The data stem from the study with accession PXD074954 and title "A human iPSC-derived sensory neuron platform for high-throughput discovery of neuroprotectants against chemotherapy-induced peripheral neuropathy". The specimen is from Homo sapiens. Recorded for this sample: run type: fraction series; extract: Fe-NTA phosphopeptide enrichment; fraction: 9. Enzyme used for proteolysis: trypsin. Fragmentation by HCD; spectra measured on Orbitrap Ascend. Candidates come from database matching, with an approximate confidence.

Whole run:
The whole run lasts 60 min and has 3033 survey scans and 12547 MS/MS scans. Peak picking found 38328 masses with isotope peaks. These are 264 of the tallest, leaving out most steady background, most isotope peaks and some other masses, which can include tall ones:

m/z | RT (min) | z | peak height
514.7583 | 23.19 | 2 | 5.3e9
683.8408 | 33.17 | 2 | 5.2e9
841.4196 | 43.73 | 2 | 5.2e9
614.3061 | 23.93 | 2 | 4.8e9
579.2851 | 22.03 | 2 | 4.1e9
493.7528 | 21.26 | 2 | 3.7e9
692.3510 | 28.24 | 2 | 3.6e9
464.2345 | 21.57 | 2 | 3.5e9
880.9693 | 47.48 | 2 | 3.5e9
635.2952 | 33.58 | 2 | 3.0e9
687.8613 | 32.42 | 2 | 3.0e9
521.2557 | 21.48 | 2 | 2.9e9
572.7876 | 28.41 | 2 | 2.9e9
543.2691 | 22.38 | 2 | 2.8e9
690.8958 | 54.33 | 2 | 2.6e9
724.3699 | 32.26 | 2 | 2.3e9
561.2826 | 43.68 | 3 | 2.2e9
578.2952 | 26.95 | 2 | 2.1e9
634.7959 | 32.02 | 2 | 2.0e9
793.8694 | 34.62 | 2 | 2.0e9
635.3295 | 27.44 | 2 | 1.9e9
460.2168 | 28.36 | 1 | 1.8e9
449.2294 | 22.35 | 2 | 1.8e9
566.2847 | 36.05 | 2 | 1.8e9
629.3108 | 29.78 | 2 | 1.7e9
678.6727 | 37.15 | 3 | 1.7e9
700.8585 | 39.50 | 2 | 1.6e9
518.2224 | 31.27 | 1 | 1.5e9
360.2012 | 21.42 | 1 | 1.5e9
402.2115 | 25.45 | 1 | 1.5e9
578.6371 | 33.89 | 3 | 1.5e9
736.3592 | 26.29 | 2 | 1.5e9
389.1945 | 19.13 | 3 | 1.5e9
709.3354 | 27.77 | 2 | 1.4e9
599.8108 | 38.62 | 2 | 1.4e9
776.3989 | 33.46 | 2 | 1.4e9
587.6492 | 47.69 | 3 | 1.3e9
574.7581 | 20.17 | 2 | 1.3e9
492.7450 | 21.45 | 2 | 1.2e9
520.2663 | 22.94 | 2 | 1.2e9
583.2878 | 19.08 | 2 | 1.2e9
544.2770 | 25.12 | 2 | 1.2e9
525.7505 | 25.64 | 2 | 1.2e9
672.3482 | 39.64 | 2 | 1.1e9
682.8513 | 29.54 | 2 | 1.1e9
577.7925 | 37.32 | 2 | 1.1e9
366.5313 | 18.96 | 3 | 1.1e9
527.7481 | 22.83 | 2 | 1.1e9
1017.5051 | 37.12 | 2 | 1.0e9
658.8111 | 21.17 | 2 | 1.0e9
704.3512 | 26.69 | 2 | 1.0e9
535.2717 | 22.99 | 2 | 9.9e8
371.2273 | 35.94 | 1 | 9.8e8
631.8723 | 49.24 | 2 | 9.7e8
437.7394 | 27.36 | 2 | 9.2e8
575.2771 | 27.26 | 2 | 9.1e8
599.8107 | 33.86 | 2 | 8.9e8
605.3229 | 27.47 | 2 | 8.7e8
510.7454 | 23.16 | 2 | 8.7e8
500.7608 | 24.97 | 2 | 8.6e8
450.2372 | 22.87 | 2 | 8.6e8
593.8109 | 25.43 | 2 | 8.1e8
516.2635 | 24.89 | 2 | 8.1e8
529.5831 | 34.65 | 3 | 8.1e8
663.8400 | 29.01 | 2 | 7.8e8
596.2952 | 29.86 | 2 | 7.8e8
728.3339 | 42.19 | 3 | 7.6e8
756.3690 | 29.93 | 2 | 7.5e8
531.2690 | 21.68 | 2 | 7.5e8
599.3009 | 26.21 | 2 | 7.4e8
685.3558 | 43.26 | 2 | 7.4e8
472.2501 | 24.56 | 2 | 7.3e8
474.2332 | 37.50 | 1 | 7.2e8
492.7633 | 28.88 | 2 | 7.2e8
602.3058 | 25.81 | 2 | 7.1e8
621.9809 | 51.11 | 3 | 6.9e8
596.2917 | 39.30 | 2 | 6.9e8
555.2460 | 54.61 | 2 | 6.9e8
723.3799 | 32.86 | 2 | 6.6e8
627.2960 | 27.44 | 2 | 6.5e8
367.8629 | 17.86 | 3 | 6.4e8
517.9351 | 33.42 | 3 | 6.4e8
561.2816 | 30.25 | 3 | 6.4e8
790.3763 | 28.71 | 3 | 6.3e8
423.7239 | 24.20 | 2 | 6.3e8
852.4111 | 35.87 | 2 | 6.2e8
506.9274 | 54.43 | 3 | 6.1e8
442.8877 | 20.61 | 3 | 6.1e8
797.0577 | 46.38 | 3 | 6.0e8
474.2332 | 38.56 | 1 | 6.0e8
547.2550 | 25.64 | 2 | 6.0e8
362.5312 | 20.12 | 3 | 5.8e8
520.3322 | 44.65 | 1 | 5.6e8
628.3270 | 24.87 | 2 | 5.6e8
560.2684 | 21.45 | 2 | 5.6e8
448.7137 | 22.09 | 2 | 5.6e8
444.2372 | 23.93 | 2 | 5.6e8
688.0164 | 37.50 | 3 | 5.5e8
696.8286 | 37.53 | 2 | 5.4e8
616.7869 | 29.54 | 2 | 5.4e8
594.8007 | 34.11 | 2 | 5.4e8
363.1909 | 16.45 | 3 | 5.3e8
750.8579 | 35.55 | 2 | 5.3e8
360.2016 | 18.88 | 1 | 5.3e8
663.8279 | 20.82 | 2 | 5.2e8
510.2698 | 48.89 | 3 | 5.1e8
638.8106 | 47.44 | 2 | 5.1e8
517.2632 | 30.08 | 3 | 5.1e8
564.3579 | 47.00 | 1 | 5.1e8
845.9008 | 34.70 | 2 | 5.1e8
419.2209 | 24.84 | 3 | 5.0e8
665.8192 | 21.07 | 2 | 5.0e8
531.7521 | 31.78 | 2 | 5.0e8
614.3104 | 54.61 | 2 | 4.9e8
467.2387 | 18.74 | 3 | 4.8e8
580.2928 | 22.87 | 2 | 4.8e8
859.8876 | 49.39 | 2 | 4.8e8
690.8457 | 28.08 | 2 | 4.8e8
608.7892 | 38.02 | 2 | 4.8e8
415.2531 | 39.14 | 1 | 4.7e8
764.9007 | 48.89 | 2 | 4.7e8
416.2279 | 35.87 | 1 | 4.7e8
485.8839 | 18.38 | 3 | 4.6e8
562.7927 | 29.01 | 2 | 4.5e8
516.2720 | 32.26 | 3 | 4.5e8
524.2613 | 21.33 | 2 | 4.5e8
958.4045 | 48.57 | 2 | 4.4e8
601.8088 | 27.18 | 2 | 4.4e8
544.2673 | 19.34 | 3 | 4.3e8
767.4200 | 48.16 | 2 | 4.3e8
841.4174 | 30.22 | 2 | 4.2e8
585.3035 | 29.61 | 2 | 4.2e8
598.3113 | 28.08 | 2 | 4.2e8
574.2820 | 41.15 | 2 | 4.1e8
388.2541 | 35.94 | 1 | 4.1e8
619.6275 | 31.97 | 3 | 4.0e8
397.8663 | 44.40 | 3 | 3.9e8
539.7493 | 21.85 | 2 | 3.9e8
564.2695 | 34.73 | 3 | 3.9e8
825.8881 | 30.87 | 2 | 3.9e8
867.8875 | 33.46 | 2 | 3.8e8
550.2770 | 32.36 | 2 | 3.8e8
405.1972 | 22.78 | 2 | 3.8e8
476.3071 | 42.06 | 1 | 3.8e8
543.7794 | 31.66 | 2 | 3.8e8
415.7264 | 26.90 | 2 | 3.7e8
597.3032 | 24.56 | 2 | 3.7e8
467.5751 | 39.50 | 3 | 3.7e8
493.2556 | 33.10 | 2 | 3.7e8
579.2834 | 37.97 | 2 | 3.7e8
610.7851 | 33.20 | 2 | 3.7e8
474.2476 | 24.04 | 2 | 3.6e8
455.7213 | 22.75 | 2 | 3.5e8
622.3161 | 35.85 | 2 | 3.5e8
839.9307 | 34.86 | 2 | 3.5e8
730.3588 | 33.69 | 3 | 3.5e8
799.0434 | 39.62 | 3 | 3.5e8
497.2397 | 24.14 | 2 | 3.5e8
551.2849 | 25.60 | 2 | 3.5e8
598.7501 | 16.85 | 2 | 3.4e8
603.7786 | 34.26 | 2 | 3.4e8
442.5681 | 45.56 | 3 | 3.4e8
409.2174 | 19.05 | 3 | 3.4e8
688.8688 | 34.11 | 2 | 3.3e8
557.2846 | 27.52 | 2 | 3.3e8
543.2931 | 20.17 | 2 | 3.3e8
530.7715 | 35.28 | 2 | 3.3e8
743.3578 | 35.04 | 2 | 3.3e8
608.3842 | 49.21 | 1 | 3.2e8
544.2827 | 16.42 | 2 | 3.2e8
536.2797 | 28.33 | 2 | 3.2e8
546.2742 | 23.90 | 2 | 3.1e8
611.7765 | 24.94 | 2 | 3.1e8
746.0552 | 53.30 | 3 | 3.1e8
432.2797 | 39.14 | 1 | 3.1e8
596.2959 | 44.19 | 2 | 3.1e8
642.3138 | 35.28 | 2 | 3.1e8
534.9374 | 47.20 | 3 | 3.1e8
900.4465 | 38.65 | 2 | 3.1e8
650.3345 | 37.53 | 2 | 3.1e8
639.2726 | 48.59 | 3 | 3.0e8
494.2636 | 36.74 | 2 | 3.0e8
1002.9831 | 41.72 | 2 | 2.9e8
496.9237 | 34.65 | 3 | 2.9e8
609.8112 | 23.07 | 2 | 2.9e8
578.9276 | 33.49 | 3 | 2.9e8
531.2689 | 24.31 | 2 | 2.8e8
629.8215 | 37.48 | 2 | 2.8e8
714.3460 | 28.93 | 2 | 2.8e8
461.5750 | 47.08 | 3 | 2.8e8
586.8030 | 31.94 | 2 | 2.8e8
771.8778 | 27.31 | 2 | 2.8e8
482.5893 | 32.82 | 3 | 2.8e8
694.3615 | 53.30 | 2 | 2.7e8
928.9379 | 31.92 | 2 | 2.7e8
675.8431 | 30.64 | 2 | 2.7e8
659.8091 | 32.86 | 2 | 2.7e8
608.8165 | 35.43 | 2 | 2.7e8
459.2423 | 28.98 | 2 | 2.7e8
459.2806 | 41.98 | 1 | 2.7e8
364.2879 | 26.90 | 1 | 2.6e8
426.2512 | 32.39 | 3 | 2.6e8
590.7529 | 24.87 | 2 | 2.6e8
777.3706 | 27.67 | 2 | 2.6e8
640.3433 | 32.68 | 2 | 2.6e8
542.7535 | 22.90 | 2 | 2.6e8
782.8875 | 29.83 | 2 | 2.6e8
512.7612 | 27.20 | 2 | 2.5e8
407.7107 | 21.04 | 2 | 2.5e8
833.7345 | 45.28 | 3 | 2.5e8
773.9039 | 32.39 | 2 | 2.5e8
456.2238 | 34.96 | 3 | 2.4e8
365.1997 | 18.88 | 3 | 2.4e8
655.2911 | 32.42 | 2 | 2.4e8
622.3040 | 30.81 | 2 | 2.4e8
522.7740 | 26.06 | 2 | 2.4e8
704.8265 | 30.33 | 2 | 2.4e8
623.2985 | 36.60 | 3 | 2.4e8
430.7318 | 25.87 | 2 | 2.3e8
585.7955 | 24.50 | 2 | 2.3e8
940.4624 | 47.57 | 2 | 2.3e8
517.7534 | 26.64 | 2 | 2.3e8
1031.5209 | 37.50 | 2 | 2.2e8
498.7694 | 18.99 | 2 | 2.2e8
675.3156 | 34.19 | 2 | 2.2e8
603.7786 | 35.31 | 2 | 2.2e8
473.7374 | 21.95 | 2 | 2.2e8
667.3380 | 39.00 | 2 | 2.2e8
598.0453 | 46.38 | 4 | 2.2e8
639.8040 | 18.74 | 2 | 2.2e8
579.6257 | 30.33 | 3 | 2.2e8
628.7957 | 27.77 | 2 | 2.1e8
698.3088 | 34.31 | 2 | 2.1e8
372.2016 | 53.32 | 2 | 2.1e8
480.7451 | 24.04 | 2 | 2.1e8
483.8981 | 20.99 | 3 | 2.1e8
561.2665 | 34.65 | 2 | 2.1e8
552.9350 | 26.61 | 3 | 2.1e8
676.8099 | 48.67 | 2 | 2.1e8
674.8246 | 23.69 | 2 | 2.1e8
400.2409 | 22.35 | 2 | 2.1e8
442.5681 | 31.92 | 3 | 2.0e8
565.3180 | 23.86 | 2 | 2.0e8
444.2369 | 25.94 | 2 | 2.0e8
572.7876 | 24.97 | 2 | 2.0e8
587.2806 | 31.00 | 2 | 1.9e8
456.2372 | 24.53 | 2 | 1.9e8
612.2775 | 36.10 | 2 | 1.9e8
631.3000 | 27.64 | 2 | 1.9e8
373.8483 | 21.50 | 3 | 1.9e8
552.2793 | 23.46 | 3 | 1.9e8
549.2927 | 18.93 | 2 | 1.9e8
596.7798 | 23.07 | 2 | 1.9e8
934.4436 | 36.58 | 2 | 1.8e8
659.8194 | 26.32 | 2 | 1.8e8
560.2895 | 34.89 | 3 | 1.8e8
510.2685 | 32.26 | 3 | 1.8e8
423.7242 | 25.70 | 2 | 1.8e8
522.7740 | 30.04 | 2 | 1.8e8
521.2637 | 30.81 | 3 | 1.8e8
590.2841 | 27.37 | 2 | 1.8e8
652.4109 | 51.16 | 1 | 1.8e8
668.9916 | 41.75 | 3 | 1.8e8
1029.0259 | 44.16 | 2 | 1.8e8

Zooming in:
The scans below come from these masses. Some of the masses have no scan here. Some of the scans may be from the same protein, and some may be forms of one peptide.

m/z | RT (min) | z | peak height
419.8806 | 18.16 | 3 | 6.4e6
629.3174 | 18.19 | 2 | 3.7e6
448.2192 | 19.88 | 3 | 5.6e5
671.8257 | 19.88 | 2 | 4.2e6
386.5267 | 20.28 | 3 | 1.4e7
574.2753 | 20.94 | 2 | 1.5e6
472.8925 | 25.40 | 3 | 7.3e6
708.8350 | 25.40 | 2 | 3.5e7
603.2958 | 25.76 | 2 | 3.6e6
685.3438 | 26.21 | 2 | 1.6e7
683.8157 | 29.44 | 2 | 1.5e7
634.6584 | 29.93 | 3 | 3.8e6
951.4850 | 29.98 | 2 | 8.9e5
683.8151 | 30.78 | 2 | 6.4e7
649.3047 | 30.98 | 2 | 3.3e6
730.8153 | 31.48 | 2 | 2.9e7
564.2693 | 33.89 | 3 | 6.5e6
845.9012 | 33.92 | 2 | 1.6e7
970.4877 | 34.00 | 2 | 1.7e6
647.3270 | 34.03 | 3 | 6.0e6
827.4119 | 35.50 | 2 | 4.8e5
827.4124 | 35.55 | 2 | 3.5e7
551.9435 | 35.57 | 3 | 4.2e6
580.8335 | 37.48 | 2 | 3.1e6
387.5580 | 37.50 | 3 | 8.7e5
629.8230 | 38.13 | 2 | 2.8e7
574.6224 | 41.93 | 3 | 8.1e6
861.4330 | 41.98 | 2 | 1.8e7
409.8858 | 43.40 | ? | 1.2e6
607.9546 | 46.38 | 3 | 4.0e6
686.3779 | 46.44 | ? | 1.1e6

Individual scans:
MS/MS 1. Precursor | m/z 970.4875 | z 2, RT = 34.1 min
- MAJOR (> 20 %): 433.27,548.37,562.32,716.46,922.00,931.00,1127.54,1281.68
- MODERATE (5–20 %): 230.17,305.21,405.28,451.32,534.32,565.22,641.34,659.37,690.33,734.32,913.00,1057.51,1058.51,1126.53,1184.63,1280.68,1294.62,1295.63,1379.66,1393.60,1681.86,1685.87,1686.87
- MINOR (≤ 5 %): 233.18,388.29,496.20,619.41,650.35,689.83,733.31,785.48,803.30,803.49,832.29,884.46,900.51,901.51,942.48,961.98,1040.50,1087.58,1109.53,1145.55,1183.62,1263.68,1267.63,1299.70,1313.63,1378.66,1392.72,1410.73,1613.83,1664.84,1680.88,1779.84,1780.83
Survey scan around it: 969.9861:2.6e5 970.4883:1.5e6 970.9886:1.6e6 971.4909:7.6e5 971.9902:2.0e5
Candidate: (tmtpro)-QEPPGEDS(ph)PAPK(tmtpro) [0.99]
Ions assigned: y1 = 451.32, y2 = 548.37, y3 = 619.41, y4 = 716.46, y7 = 1127.54, y10 = 1378.66, y10^2 = 689.83, b1 = 433.27, b2 = 562.32, b3 = 659.37, b6 = 942.48, b7 = 1057.51, y5-98 = 785.48, y6-98 = 900.51, y7-18 = 1109.53, y9-98 = 1183.62, y10-98 = 1280.68, b8-98 = 1126.53, b10-98 = 1294.62, a1 = 405.28, a2 = 534.32, internal PPGED = 496.20, cleaved tag = 305.21, y6-98 13C = 901.51, b7 13C = 1058.51

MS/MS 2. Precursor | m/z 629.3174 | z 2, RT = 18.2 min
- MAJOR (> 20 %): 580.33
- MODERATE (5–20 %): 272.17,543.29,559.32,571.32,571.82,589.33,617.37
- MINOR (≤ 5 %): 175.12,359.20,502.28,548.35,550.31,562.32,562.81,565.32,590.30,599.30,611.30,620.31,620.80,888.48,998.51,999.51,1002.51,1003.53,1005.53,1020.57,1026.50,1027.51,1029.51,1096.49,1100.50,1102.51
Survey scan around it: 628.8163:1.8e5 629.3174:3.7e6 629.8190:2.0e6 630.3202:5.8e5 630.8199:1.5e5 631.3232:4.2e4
Candidate: (tmtpro)-SRS(ph)PSSPR [0.55]; (tmtpro)-S(ph)SRSPSPR [0.40]
More than one sequence is compatible with the scan.
Ions assigned under the best match: y1 = 175.12, y2 = 272.17, y3 = 359.20, y5 = 543.29, b2 = 548.35, b3-98 = 617.37, b6-98 = 888.48, precursor-98^2 = 580.33, precursor-18^2 = 620.31, precursor-17^2 = 620.80

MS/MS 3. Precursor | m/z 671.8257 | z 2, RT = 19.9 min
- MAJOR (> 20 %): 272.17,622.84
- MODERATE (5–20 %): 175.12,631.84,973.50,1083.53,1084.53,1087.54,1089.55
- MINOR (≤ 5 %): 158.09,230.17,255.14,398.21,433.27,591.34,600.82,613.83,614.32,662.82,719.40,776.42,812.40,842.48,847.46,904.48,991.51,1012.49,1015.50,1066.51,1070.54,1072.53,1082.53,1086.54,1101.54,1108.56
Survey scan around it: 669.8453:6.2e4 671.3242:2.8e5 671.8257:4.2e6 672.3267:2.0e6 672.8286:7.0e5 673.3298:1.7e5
Candidate: (tmtpro)-QGTQGAGS(ph)PR [0.99]
Ions assigned: y1 = 175.12, y2 = 272.17, b1 = 433.27, b3 = 591.34, b4 = 719.40, b5 = 776.42, b6 = 847.46, b7 = 904.48, y1-17 = 158.09, y2-17 = 255.14, y4-98 = 398.21, y9-98 = 812.40, b8-98 = 973.50, precursor-98^2 = 622.84, precursor-18^2 = 662.82

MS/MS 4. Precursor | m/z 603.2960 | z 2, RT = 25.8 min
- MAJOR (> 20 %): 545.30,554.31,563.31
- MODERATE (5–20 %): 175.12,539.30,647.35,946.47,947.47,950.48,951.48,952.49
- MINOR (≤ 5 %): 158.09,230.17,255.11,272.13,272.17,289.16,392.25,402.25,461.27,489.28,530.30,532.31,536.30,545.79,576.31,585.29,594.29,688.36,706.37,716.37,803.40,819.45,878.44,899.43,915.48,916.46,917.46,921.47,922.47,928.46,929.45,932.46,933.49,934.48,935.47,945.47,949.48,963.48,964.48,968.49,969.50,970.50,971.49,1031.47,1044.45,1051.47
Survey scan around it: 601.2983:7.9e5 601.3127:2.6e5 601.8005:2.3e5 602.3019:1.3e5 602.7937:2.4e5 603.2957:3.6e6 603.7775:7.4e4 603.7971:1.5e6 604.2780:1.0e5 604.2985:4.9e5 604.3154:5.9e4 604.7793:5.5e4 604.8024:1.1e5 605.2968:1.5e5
Candidate: (tmtpro)-SS(ph)ASSLNR [0.95]
Ions assigned: y1 = 175.12, y2 = 289.16, y3 = 402.25, y4 = 489.28, y5 = 576.31, y6 = 647.35, b1 = 392.25, b7 = 1031.47, y1-17 = 158.09, y2-17 = 272.13, y7-98 = 716.37, b2-98 = 461.27, b3-98 = 532.31, b5-98 = 706.37, b6-98 = 819.45, precursor-98^2 = 554.31, precursor-18^2 = 594.29

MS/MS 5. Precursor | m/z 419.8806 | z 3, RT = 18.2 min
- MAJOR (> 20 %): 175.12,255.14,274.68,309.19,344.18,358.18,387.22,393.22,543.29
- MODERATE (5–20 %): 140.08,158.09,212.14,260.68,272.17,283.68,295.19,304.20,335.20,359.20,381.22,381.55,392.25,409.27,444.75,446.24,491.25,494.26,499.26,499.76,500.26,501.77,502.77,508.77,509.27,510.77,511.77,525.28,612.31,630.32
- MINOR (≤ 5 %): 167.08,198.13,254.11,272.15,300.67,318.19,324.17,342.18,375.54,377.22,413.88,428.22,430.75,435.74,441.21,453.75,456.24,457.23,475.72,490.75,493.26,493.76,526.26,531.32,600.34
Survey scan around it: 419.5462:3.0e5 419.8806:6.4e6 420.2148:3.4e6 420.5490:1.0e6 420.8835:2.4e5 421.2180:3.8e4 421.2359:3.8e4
Candidate: (tmtpro)-SRS(ph)PSSPR [0.99]
Ions assigned: y1 = 175.12, y2 = 272.17, y3 = 359.20, y4 = 446.24, y5 = 543.29, y5^2 = 272.15, b1 = 392.25, b2^2 = 274.68, b3^2 = 358.18, y1-17 = 158.09, y2-17 = 255.14, y3-17 = 342.18, y4-18 = 428.22, y5-18 = 525.28, y5-17 = 526.26, y6-98 = 612.31, b2-17 = 531.32, b3-98^2 = 309.19, b5-18^2 = 441.21, b6-98^2 = 444.75, precursor-98^3 = 387.22, precursor-18^3 = 413.88

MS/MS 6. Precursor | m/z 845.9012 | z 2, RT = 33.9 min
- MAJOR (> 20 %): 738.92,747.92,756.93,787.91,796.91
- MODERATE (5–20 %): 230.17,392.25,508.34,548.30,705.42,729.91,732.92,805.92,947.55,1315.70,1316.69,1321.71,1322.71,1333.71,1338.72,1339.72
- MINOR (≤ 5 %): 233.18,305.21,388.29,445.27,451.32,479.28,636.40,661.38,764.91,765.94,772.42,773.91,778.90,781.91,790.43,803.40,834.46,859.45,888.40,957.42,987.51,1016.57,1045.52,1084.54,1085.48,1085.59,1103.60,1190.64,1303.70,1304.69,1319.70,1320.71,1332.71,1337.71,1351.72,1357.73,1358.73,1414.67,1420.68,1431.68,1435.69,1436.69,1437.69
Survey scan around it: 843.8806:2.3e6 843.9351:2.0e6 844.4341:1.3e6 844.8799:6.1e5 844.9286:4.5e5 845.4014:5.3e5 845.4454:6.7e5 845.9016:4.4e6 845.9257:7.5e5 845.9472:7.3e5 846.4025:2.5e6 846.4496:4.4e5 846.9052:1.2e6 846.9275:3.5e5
Candidate: (tmtpro)-SSS(ph)LES(ph)QGK(tmtpro) [0.98]
Ions assigned: y1 = 451.32, y2 = 508.34, y3 = 636.40, y4 = 803.40, y6 = 1045.52, b1 = 392.25, b2 = 479.28, b5 = 888.40, y4-98 = 705.42, y5-98 = 834.46, y6-98 = 947.55, b3-98 = 548.30, b4-98 = 661.38, b5-98 = 790.43, b6-98 = 957.42, b7-98 = 1085.48, precursor-98^2 = 796.91, cleaved tag = 305.21

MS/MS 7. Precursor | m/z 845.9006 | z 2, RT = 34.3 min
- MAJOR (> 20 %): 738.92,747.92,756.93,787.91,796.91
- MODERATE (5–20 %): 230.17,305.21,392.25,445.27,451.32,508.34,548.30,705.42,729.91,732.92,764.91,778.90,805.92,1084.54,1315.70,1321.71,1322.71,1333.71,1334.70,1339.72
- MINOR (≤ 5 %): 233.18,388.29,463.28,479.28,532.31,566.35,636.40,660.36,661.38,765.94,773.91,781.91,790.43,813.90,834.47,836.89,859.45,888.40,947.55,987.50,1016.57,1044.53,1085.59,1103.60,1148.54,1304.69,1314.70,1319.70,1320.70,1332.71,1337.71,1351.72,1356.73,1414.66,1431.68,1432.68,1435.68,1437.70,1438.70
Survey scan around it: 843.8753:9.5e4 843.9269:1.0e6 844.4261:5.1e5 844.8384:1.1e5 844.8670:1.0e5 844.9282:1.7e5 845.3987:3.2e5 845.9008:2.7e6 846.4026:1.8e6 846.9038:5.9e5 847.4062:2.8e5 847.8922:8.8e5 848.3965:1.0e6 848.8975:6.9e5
The same precursor as scan 6 and at about the same time. Shared peaks include that scan's b1, b2, b5, y1, y2 and y3.
Candidate: (tmtpro)-SSS(ph)LES(ph)QGK(tmtpro) [0.95]
Ions assigned: y1 = 451.32, y2 = 508.34, y3 = 636.40, b1 = 392.25, b2 = 479.28, b5 = 888.40, y4-98 = 705.42, y5-98 = 834.47, y6-98 = 947.55, b3-98 = 548.30, b4-98 = 661.38, b5-98 = 790.43, precursor-98^2 = 796.91, precursor-18^2 = 836.89, cleaved tag = 305.21

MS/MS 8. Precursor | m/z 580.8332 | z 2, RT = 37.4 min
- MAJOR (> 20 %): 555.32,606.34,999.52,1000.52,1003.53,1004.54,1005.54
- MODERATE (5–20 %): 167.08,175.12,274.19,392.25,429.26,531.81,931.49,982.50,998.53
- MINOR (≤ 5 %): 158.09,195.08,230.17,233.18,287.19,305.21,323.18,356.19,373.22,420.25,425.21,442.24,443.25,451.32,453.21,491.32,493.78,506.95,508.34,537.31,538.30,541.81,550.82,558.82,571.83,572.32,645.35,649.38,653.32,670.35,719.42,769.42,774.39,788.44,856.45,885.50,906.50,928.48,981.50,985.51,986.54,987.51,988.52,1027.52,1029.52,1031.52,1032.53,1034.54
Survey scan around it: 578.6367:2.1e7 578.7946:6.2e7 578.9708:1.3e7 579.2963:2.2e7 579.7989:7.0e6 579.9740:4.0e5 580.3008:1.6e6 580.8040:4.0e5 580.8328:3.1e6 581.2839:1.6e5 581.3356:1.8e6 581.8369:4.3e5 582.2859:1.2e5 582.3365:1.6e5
Candidate: (tmtpro)-SVDIS(-h2o)PTR [0.90]
Ions assigned: y1 = 175.12, y3 = 373.22, y4 = 442.24, y5 = 555.32, y6 = 670.35, y7 = 769.42, b1 = 392.25, b2 = 491.32, b3 = 606.34, b4 = 719.42, b5 = 788.44, b6 = 885.50, b7 = 986.54, y1-17 = 158.09, y3-17 = 356.19, y4-17 = 425.21, y5-18 = 537.31, y5-17 = 538.30, y6-17 = 653.32, precursor-18^2 = 571.83, precursor-17^2 = 572.32, internal S(-h2o)P = 167.08, cleaved tag = 305.21

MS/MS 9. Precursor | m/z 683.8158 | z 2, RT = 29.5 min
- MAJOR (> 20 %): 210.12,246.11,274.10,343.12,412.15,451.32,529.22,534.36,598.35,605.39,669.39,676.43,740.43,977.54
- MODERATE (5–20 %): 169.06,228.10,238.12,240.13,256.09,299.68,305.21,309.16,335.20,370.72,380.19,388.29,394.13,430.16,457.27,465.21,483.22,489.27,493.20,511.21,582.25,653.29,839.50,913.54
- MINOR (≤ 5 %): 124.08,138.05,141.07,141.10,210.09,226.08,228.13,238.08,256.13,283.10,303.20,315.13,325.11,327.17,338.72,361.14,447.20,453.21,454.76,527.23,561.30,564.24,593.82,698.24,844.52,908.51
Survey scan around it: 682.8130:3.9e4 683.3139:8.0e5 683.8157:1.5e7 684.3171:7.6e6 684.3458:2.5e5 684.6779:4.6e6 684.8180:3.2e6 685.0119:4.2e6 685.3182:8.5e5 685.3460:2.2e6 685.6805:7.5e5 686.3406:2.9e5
Candidate: (ac)-SGSSS(ph)VAAM(ox)K(tmtpro) [0.98]
Ions assigned: y1 = 451.32, y2 = 598.35, y3 = 669.39, y4 = 740.43, y5 = 839.50, b3 = 274.10, b4 = 361.14, b7 = 698.24, y2-64 = 534.36, y3-64 = 605.39, y4-64 = 676.43, y6-98 = 908.51, y6-98^2 = 454.76, b2-18 = 169.06, b3-18 = 256.09, b4-18 = 343.12, b5-98 = 430.16, b6-98 = 529.22, a3 = 246.11, cleaved tag = 305.21

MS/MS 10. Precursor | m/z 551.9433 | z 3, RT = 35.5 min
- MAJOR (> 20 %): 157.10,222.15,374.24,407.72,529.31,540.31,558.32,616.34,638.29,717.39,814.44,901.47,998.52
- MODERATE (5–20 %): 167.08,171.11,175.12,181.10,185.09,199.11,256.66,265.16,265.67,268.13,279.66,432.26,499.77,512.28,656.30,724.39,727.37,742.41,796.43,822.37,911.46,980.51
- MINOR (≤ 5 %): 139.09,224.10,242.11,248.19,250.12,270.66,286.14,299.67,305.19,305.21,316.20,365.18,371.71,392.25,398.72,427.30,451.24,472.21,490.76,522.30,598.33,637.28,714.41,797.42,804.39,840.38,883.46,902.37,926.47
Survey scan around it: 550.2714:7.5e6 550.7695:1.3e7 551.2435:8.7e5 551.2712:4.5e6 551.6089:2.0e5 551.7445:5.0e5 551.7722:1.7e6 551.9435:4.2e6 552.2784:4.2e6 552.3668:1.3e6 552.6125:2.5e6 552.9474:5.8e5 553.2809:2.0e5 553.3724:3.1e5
Candidate: (tmtpro)-S(ph)PSPSPTSPGSLR [0.95]
Ions assigned: y1 = 175.12, y4 = 432.26, y5 = 529.31, y5^2 = 265.16, y6 = 616.34, y7 = 717.39, y8 = 814.44, y8^2 = 407.72, y9 = 901.47, y9^2 = 451.24, y10 = 998.52, y10^2 = 499.77, b1 = 472.21, b3 = 656.30, b5 = 840.38, y5-17 = 512.28, y6-18 = 598.33, y6-18^2 = 299.67, y8-18 = 796.43, y8-17 = 797.42, y8-18^2 = 398.72, y9-18 = 883.46, y10-18 = 980.51, y10-18^2 = 490.76, b3-98 = 558.32, b3-18 = 638.29, b5-98 = 742.41, b5-18 = 822.37, internal PS-28 = 157.10, internal PS-18 = 167.08, internal PT-28 = 171.11, internal PT-18 = 181.10, internal PS = 185.09, internal PT = 199.11, internal SPG-18 = 224.10, internal SPG = 242.11, internal SPT-18 = 268.13, internal SPT = 286.14, cleaved tag = 305.21

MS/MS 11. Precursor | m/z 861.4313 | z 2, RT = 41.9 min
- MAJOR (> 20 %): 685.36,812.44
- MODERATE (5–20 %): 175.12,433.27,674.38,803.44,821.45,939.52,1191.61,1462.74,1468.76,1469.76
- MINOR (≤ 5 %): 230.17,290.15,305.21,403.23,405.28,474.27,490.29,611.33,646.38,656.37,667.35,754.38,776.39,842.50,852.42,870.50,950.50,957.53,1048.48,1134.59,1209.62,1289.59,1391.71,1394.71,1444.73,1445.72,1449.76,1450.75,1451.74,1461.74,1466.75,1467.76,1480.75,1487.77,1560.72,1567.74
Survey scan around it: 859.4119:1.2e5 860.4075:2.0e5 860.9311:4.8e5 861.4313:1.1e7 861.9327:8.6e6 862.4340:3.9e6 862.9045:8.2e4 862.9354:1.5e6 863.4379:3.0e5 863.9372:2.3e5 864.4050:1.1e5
Candidate: (tmtpro)-QGPSPVS(ph)PNALDR [0.99]
Ions assigned: y1 = 175.12, y2 = 290.15, y3 = 403.23, y4 = 474.27, y6 = 685.36, y9 = 1048.48, y12 = 1289.59, b1 = 433.27, b2 = 490.29, b4 = 674.38, b6 = 870.50, y6-18 = 667.35, y7-98 = 754.38, y9-98 = 950.50, y11-98 = 1134.59, y12-98 = 1191.61, b4-18 = 656.37, b7-98 = 939.52, b12-98 = 1449.76, a1 = 405.28, a4 = 646.38, a6 = 842.50, precursor-98^2 = 812.44, precursor-18^2 = 852.42, cleaved tag = 305.21

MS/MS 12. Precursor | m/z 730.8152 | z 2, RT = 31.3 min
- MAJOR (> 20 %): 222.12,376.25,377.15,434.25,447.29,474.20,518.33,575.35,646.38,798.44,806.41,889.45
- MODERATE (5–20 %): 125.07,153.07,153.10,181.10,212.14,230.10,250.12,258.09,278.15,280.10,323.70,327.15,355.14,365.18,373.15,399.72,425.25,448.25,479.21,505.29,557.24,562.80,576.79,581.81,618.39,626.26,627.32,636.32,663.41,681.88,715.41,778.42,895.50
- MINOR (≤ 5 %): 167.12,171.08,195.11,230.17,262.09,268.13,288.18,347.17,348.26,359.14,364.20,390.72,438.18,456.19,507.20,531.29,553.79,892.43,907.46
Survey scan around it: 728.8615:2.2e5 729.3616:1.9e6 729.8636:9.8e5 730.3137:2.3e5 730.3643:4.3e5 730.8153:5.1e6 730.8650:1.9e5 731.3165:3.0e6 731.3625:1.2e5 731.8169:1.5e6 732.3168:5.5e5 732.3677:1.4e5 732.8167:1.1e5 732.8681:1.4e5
Candidate: (tmtpro)-AAAGAC(cam)T(ph)PPC(cam)T [0.99]
Ions assigned: y2 = 280.10, y3 = 377.15, y4 = 474.20, b1 = 376.25, b2 = 447.29, b3 = 518.33, b4 = 575.35, b5 = 646.38, b6 = 806.41, y2-18 = 262.09, y3-18 = 359.14, y4-18 = 456.19, y5-98 = 557.24, b7-98 = 889.45, a1 = 348.26, a5 = 618.39, a6 = 778.42, internal PP-28 = 167.12, internal PP = 195.11, internal PC(cam)-28 = 230.10, internal PC(cam) = 258.09, internal PPC(cam) = 355.14

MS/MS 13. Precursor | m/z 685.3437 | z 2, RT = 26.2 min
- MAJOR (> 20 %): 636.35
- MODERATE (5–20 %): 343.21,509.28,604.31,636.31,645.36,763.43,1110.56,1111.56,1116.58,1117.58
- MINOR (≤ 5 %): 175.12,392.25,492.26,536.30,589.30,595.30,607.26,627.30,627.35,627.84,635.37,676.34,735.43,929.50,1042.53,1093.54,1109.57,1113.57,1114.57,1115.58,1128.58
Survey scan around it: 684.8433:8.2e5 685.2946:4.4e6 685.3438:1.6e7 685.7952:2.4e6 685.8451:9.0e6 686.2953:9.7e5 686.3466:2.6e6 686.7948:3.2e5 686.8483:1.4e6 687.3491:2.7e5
Candidate: (tmtpro)-SSGVQPS(ph)PAR [0.99]
Ions assigned: y1 = 175.12, y3 = 343.21, y5 = 607.26, b1 = 392.25, b3 = 536.30, b4 = 635.37, b5 = 763.43, y5-98 = 509.28, b7-98 = 929.50, a5 = 735.43, precursor-98^2 = 636.35, precursor-18^2 = 676.34

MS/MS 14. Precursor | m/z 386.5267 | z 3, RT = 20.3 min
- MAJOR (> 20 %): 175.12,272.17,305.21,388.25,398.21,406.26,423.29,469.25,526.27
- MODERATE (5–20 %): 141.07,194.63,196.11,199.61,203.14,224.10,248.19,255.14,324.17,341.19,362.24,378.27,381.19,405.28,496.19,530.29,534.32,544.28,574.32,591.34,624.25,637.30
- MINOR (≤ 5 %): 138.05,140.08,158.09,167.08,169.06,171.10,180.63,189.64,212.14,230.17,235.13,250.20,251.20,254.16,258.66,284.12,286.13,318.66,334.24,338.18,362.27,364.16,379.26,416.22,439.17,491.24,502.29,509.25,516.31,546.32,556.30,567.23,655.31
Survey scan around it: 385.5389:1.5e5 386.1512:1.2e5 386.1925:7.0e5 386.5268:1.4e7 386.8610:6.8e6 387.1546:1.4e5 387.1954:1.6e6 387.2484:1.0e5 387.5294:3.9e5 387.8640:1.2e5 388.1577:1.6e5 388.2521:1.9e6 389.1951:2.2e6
Relative to scan 3, the neutral mass is about 185.08 Da lighter. Shared peaks include scan 3's y1 and y2. Moved by the same mass: scan 3's b3 to 406.26 (b1 here), b4 to 534.32 (b2 here), b5 to 591.34 (b3 here).
Candidate: (tmtpro)-TQGAGS(ph)PR [0.99]
Ions assigned: y1 = 175.12, y2 = 272.17, y3 = 439.17, y4 = 496.19, y5 = 567.23, y5^2 = 284.12, y6 = 624.25, b1 = 406.26, b2 = 534.32, b3 = 591.34, y1-17 = 158.09, y2-18 = 254.16, y2-17 = 255.14, y3-98 = 341.19, y3-98^2 = 171.10, y4-98 = 398.21, y4-98^2 = 199.61, y5-98 = 469.25, y5-98^2 = 235.13, y6-98 = 526.27, b2-18 = 516.31, b3-17 = 574.32, a1 = 378.27, cleaved tag = 305.21

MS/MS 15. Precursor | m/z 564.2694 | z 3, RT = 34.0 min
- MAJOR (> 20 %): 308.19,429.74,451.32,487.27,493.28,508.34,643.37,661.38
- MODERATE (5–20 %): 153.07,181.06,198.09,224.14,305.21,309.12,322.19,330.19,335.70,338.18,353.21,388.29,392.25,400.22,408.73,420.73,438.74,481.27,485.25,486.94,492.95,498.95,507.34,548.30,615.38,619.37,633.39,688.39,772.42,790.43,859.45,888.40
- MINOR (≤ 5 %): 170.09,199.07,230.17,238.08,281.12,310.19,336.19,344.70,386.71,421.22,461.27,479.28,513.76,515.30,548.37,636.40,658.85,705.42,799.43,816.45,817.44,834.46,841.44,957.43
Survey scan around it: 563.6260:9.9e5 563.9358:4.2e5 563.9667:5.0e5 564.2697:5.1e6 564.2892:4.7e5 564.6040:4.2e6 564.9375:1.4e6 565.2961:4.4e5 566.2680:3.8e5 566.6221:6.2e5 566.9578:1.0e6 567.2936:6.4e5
Same neutral mass as scan 7, at another charge and at about the same time. Recurring here: that scan's b1, b2, b5, y1, y2 and y3.
Candidate: (tmtpro)-SSS(ph)LES(ph)QGK(tmtpro) [0.90]; (tmtpro)-SS(ph)SLES(ph)QGK(tmtpro) [0.05]
The fragments leave the site open.
Ions assigned under the best match: y1 = 451.32, y2 = 508.34, y3 = 636.40, b1 = 392.25, b2 = 479.28, b5 = 888.40, y3-17 = 619.37, y3-17^2 = 310.19, y4-98 = 705.42, y4-98^2 = 353.21, y5-98 = 834.46, b2-18 = 461.27, b3-98 = 548.30, b4-98 = 661.38, b5-98 = 790.43, b6-98 = 957.43, cleaved tag = 305.21

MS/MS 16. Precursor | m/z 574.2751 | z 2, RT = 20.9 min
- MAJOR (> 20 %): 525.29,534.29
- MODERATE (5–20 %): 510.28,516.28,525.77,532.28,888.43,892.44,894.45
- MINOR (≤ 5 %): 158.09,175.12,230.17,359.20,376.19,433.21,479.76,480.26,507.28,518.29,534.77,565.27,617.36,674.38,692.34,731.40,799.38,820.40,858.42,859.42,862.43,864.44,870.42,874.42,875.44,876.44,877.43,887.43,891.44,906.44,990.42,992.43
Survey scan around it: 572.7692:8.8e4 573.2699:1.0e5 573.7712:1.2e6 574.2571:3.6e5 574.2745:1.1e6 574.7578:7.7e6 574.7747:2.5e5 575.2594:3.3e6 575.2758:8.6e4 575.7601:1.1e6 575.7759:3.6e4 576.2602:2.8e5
Candidate: (tmtpro)-GSS(ph)VGGGSR [0.70]; (tmtpro)-GS(ph)SVGGGSR [0.30]
The fragments leave the site open.
Ions assigned under the best match: y1 = 175.12, y4 = 376.19, y5 = 433.21, y6 = 532.28, y1-17 = 158.09, b3-98 = 518.29, b4-98 = 617.36, b5-98 = 674.38, b6-98 = 731.40, b8-98 = 875.44, precursor-98^2 = 525.29, precursor-18^2 = 565.27

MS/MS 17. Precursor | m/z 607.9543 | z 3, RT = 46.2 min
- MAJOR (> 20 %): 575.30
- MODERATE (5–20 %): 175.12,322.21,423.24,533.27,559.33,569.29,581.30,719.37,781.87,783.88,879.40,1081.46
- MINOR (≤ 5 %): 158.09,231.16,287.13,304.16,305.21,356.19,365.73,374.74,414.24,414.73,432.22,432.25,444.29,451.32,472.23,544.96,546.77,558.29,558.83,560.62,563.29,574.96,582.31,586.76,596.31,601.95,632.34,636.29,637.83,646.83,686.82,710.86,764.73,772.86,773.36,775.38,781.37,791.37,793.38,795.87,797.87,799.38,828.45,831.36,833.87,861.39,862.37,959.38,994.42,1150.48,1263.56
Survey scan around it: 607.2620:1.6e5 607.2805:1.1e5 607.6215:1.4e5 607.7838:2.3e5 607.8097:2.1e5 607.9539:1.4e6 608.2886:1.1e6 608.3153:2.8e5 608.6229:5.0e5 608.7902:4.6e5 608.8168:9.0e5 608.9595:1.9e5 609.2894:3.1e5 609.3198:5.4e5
Candidate: (tmtpro)-RLS(ph)SDC(cam)SVTQER [0.98]
Ions assigned: y1 = 175.12, y2 = 304.16, y3 = 432.22, y4 = 533.27, y5 = 632.34, y6 = 719.37, y7 = 879.40, y8 = 994.42, y9 = 1081.46, b1^2 = 231.16, b5^2 = 472.23, y1-17 = 158.09, y2-17 = 287.13, y7-18 = 861.39, y7-17 = 862.37, y10-98 = 1150.48, y11-98 = 1263.56, b3-98^2 = 322.21, b4-98^2 = 365.73, b5-98^2 = 423.24, b7-98^2 = 546.77, b7-18^2 = 586.76, b8-98^2 = 596.31, b8-18^2 = 636.29, b9-98^2 = 646.83, b9-18^2 = 686.82, b10-98^2 = 710.86, b11-98^2 = 775.38, precursor-98^3 = 575.30, precursor-18^3 = 601.95, cleaved tag = 305.21

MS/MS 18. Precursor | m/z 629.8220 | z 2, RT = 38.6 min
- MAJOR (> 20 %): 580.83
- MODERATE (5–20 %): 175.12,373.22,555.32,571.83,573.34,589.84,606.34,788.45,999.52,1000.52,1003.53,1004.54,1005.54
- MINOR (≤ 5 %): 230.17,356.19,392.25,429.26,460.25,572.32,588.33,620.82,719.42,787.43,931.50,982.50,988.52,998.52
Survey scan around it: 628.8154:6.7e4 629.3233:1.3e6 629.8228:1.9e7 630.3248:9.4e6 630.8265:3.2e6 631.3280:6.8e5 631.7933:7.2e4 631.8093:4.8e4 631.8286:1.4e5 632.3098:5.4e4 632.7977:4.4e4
Compared with scan 8, this peptide measures about 97.98 Da heavier. The peaks in common include that scan's b1, b3, b4, y1 and y3.
Candidate: (tmtpro)-SVDIS(ph)PTR [0.98]
Ions assigned: y1 = 175.12, y3 = 373.22, b1 = 392.25, b3 = 606.34, b4 = 719.42, y3-17 = 356.19, y5-98 = 555.32, b3-18 = 588.33, b5-98 = 788.45, precursor-98^2 = 580.83, precursor-18^2 = 620.82

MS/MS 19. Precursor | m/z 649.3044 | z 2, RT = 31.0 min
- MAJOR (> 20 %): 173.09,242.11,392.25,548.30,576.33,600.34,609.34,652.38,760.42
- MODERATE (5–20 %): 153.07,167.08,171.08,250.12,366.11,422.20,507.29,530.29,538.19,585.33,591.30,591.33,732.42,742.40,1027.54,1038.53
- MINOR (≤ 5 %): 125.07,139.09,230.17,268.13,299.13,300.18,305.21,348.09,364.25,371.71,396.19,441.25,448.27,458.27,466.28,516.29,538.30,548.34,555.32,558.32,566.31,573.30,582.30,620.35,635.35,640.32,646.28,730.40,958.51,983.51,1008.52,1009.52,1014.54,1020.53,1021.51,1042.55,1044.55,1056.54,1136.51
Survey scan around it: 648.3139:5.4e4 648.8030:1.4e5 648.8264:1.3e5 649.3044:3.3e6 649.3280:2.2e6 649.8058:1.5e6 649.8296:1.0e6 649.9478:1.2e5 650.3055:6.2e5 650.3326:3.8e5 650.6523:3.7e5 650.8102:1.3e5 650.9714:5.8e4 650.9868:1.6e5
Candidate: (tmtpro)-SPSPSPTS(ph)PG [0.99]
Ions assigned: y2 = 173.09, y5 = 538.19, b1 = 392.25, b3 = 576.33, b5 = 760.42, b7 = 958.51, y3-98 = 242.11, b3-18 = 558.32, b5-18 = 742.40, b8-98 = 1027.54, a1 = 364.25, a3 = 548.34, a5 = 732.42, internal PTS(ph)-18 = 348.09, internal PTS(ph) = 366.11, cleaved tag = 305.21

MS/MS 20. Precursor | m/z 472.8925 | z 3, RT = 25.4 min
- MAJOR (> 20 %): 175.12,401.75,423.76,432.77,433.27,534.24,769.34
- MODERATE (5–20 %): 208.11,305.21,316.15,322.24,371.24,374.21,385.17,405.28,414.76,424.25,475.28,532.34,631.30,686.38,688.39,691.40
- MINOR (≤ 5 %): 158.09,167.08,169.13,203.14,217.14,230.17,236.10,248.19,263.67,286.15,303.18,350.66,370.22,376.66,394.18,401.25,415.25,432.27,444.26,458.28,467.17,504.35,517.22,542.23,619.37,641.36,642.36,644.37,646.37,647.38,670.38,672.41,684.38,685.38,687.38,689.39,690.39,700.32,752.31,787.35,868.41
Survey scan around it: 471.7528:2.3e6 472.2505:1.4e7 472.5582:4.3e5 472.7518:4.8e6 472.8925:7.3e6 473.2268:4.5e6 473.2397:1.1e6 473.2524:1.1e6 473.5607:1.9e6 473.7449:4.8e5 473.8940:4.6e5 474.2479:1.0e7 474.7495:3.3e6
Candidate: (tmtpro)-QVSS(ph)PC(cam)AQR [0.98]
Ions assigned: y1 = 175.12, y2 = 303.18, y3 = 374.21, y4 = 534.24, y5 = 631.30, y5^2 = 316.15, b1 = 433.27, b2 = 532.34, b3 = 619.37, y1-17 = 158.09, y2-17 = 286.15, y4-17 = 517.22, y6-98 = 700.32, y6-98^2 = 350.66, y7-98 = 787.35, y7-98^2 = 394.18, b4-98 = 688.39, b4-17 = 769.34, a1 = 405.28, a2 = 504.35, cleaved tag = 305.21

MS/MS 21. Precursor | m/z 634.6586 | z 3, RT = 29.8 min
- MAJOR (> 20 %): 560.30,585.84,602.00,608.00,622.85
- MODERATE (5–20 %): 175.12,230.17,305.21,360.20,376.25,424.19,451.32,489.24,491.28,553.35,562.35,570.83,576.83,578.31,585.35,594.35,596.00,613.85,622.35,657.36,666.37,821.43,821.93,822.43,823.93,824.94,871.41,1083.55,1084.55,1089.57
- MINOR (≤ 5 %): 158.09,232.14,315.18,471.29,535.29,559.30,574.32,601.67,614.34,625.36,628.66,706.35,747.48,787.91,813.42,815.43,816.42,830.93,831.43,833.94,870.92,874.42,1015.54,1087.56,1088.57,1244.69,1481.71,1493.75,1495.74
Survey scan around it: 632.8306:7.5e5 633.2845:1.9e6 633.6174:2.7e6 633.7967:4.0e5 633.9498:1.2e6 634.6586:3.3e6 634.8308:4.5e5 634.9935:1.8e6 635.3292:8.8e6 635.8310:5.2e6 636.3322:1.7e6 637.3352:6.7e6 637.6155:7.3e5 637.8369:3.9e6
Candidate: (tmtpro)-ADS(ph)PPK(tmtpro)EEQGR [0.99]
Ions assigned: y1 = 175.12, y2 = 232.14, y3 = 360.20, y4 = 489.24, y7^2 = 574.32, y8 = 1244.69, y8^2 = 622.85, y9^2 = 706.35, b1 = 376.25, b2 = 491.28, y1-17 = 158.09, y8-18^2 = 613.85, y8-17^2 = 614.34, b3-98 = 560.30, precursor-98^3 = 602.00, precursor-18^3 = 628.66, internal K(tmtpro)E = 562.35, cleaved tag = 305.21

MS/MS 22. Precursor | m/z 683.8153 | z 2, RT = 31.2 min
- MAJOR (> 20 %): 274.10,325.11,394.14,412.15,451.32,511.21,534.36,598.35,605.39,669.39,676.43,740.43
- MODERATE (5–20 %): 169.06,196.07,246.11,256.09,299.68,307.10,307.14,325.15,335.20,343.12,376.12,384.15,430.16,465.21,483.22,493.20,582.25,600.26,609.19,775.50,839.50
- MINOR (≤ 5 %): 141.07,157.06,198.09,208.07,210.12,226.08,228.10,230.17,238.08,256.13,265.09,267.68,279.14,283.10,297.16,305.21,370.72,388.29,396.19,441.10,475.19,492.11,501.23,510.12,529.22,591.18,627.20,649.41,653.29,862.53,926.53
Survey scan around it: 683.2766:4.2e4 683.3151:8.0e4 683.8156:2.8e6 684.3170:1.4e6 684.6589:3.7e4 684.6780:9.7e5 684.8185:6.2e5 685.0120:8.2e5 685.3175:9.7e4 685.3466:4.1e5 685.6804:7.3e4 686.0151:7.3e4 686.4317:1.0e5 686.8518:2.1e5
Same precursor as scan 9, but 2 min later. A modification may sit on another residue here, which would move the fragments between the two sites. Recurring here: scan 9's b3, y1, y2, y3, y4 and y5.
Candidate: (ac)-SGSS(ph)SVAAM(ox)K(tmtpro) [0.90]; (ac)-SGS(ph)SSVAAM(ox)K(tmtpro) [0.05]
The fragments leave the site open.
Ions assigned under the best match: y1 = 451.32, y2 = 598.35, y3 = 669.39, y4 = 740.43, y5 = 839.50, y6 = 926.53, b3 = 274.10, b4 = 441.10, b6 = 627.20, y2-64 = 534.36, y3-64 = 605.39, y4-64 = 676.43, y5-64 = 775.50, y6-64 = 862.53, b2-18 = 169.06, b3-18 = 256.09, b4-98 = 343.12, b5-98 = 430.16, b5-18 = 510.12, b6-98 = 529.22, b6-18 = 609.19, b7-98 = 600.26, a3 = 246.11, cleaved tag = 305.21

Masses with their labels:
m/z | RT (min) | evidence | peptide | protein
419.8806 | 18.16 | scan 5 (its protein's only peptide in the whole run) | (tmtpro)-SRS(ph)PSSPR | MAP3K6 (rests on one peptide)
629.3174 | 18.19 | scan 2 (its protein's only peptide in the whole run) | (tmtpro)-SRS(ph)PSSPR (uncertain) | MAP3K6, if the peptide is right (rests on one peptide)
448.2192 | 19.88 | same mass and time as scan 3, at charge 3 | (tmtpro)-QGTQGAGS(ph)PR | DTNA
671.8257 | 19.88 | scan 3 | (tmtpro)-QGTQGAGS(ph)PR | DTNA
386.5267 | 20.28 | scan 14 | (tmtpro)-TQGAGS(ph)PR | DTNA (or a close relative)
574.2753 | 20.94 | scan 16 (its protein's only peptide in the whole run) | (tmtpro)-GSS(ph)VGGGSR (site uncertain) | MAP3K5 (rests on one peptide)
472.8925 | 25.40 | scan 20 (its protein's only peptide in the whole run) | (tmtpro)-QVSS(ph)PC(cam)AQR | SANBR (rests on one peptide)
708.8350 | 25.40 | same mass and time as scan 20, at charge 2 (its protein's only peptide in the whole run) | (tmtpro)-QVSS(ph)PC(cam)AQR | SANBR (rests on one peptide)
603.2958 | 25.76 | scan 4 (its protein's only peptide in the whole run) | (tmtpro)-SS(ph)ASSLNR | EIF4G3 (rests on one peptide)
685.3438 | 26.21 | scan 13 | (tmtpro)-SSGVQPS(ph)PAR | DAB2IP
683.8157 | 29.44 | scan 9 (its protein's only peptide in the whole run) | (ac)-SGSSS(ph)VAAM(ox)K(tmtpro) | GNG5 (rests on one peptide)
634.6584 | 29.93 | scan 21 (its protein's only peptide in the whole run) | (tmtpro)-ADS(ph)PPK(tmtpro)EEQGR | ELAC1 (rests on one peptide)
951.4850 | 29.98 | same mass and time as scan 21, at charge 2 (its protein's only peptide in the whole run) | (tmtpro)-ADS(ph)PPK(tmtpro)EEQGR | ELAC1 (rests on one peptide)
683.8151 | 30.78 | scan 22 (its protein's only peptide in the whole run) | (ac)-SGSS(ph)SVAAM(ox)K(tmtpro) (site uncertain) | GNG5 (rests on one peptide)
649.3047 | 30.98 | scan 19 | (tmtpro)-SPSPSPTS(ph)PG | DCLK1
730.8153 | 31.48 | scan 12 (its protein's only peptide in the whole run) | (tmtpro)-AAAGAC(cam)T(ph)PPC(cam)T | NSUN5 (rests on one peptide)
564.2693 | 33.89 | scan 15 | (tmtpro)-SSS(ph)LES(ph)QGK(tmtpro) (site uncertain) | FRMD4A
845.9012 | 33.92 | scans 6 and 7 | (tmtpro)-SSS(ph)LES(ph)QGK(tmtpro) | FRMD4A
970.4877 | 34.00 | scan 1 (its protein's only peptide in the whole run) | (tmtpro)-QEPPGEDS(ph)PAPK(tmtpro) | BHLHE41 (rests on one peptide)
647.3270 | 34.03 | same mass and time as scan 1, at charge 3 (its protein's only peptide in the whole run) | (tmtpro)-QEPPGEDS(ph)PAPK(tmtpro) | BHLHE41 (rests on one peptide)
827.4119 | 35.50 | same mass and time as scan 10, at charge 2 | (tmtpro)-S(ph)PSPSPTSPGSLR | DCLK1
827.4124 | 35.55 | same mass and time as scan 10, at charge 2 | (tmtpro)-S(ph)PSPSPTSPGSLR | DCLK1
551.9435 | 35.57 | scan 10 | (tmtpro)-S(ph)PSPSPTSPGSLR | DCLK1
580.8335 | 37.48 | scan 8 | (tmtpro)-SVDIS(-h2o)PTR | FRMD4A
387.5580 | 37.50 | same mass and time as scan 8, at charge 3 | (tmtpro)-SVDIS(-h2o)PTR | FRMD4A
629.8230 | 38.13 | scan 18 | (tmtpro)-SVDIS(ph)PTR | FRMD4A
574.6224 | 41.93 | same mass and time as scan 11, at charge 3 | (tmtpro)-QGPSPVS(ph)PNALDR | DAB2IP
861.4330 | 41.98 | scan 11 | (tmtpro)-QGPSPVS(ph)PNALDR | DAB2IP
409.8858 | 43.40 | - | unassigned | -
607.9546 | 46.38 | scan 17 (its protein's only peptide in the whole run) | (tmtpro)-RLS(ph)SDC(cam)SVTQER | NEK4 (rests on one peptide)
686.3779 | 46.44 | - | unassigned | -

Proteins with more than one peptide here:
- Scans 3 and 14: 2 peptides of Isoform 14 of Dystrobrevin alpha (DTNA, Q9Y4J8-14). These scans cover residues 500-509 of its 690 residues. 1 of the peptides could also come from a close relative.
- Scans 6, 7, 8, 15 and 18: 2 peptides of FERM domain-containing protein 4A (FRMD4A, Q9P2Q2). These scans cover residues 690-697 and 709-717 of its 1039 residues.
- Scans 10 and 19: 2 peptides of Serine/threonine-protein kinase DCLK1 (DCLK1, O15075). These scans cover residues 330-342 of its 740 residues.
- Scans 11 and 13: 2 peptides of Disabled homolog 2-interacting protein (DAB2IP, Q5VWQ8). These scans cover residues 716-725 and 989-1001 of its 1189 residues.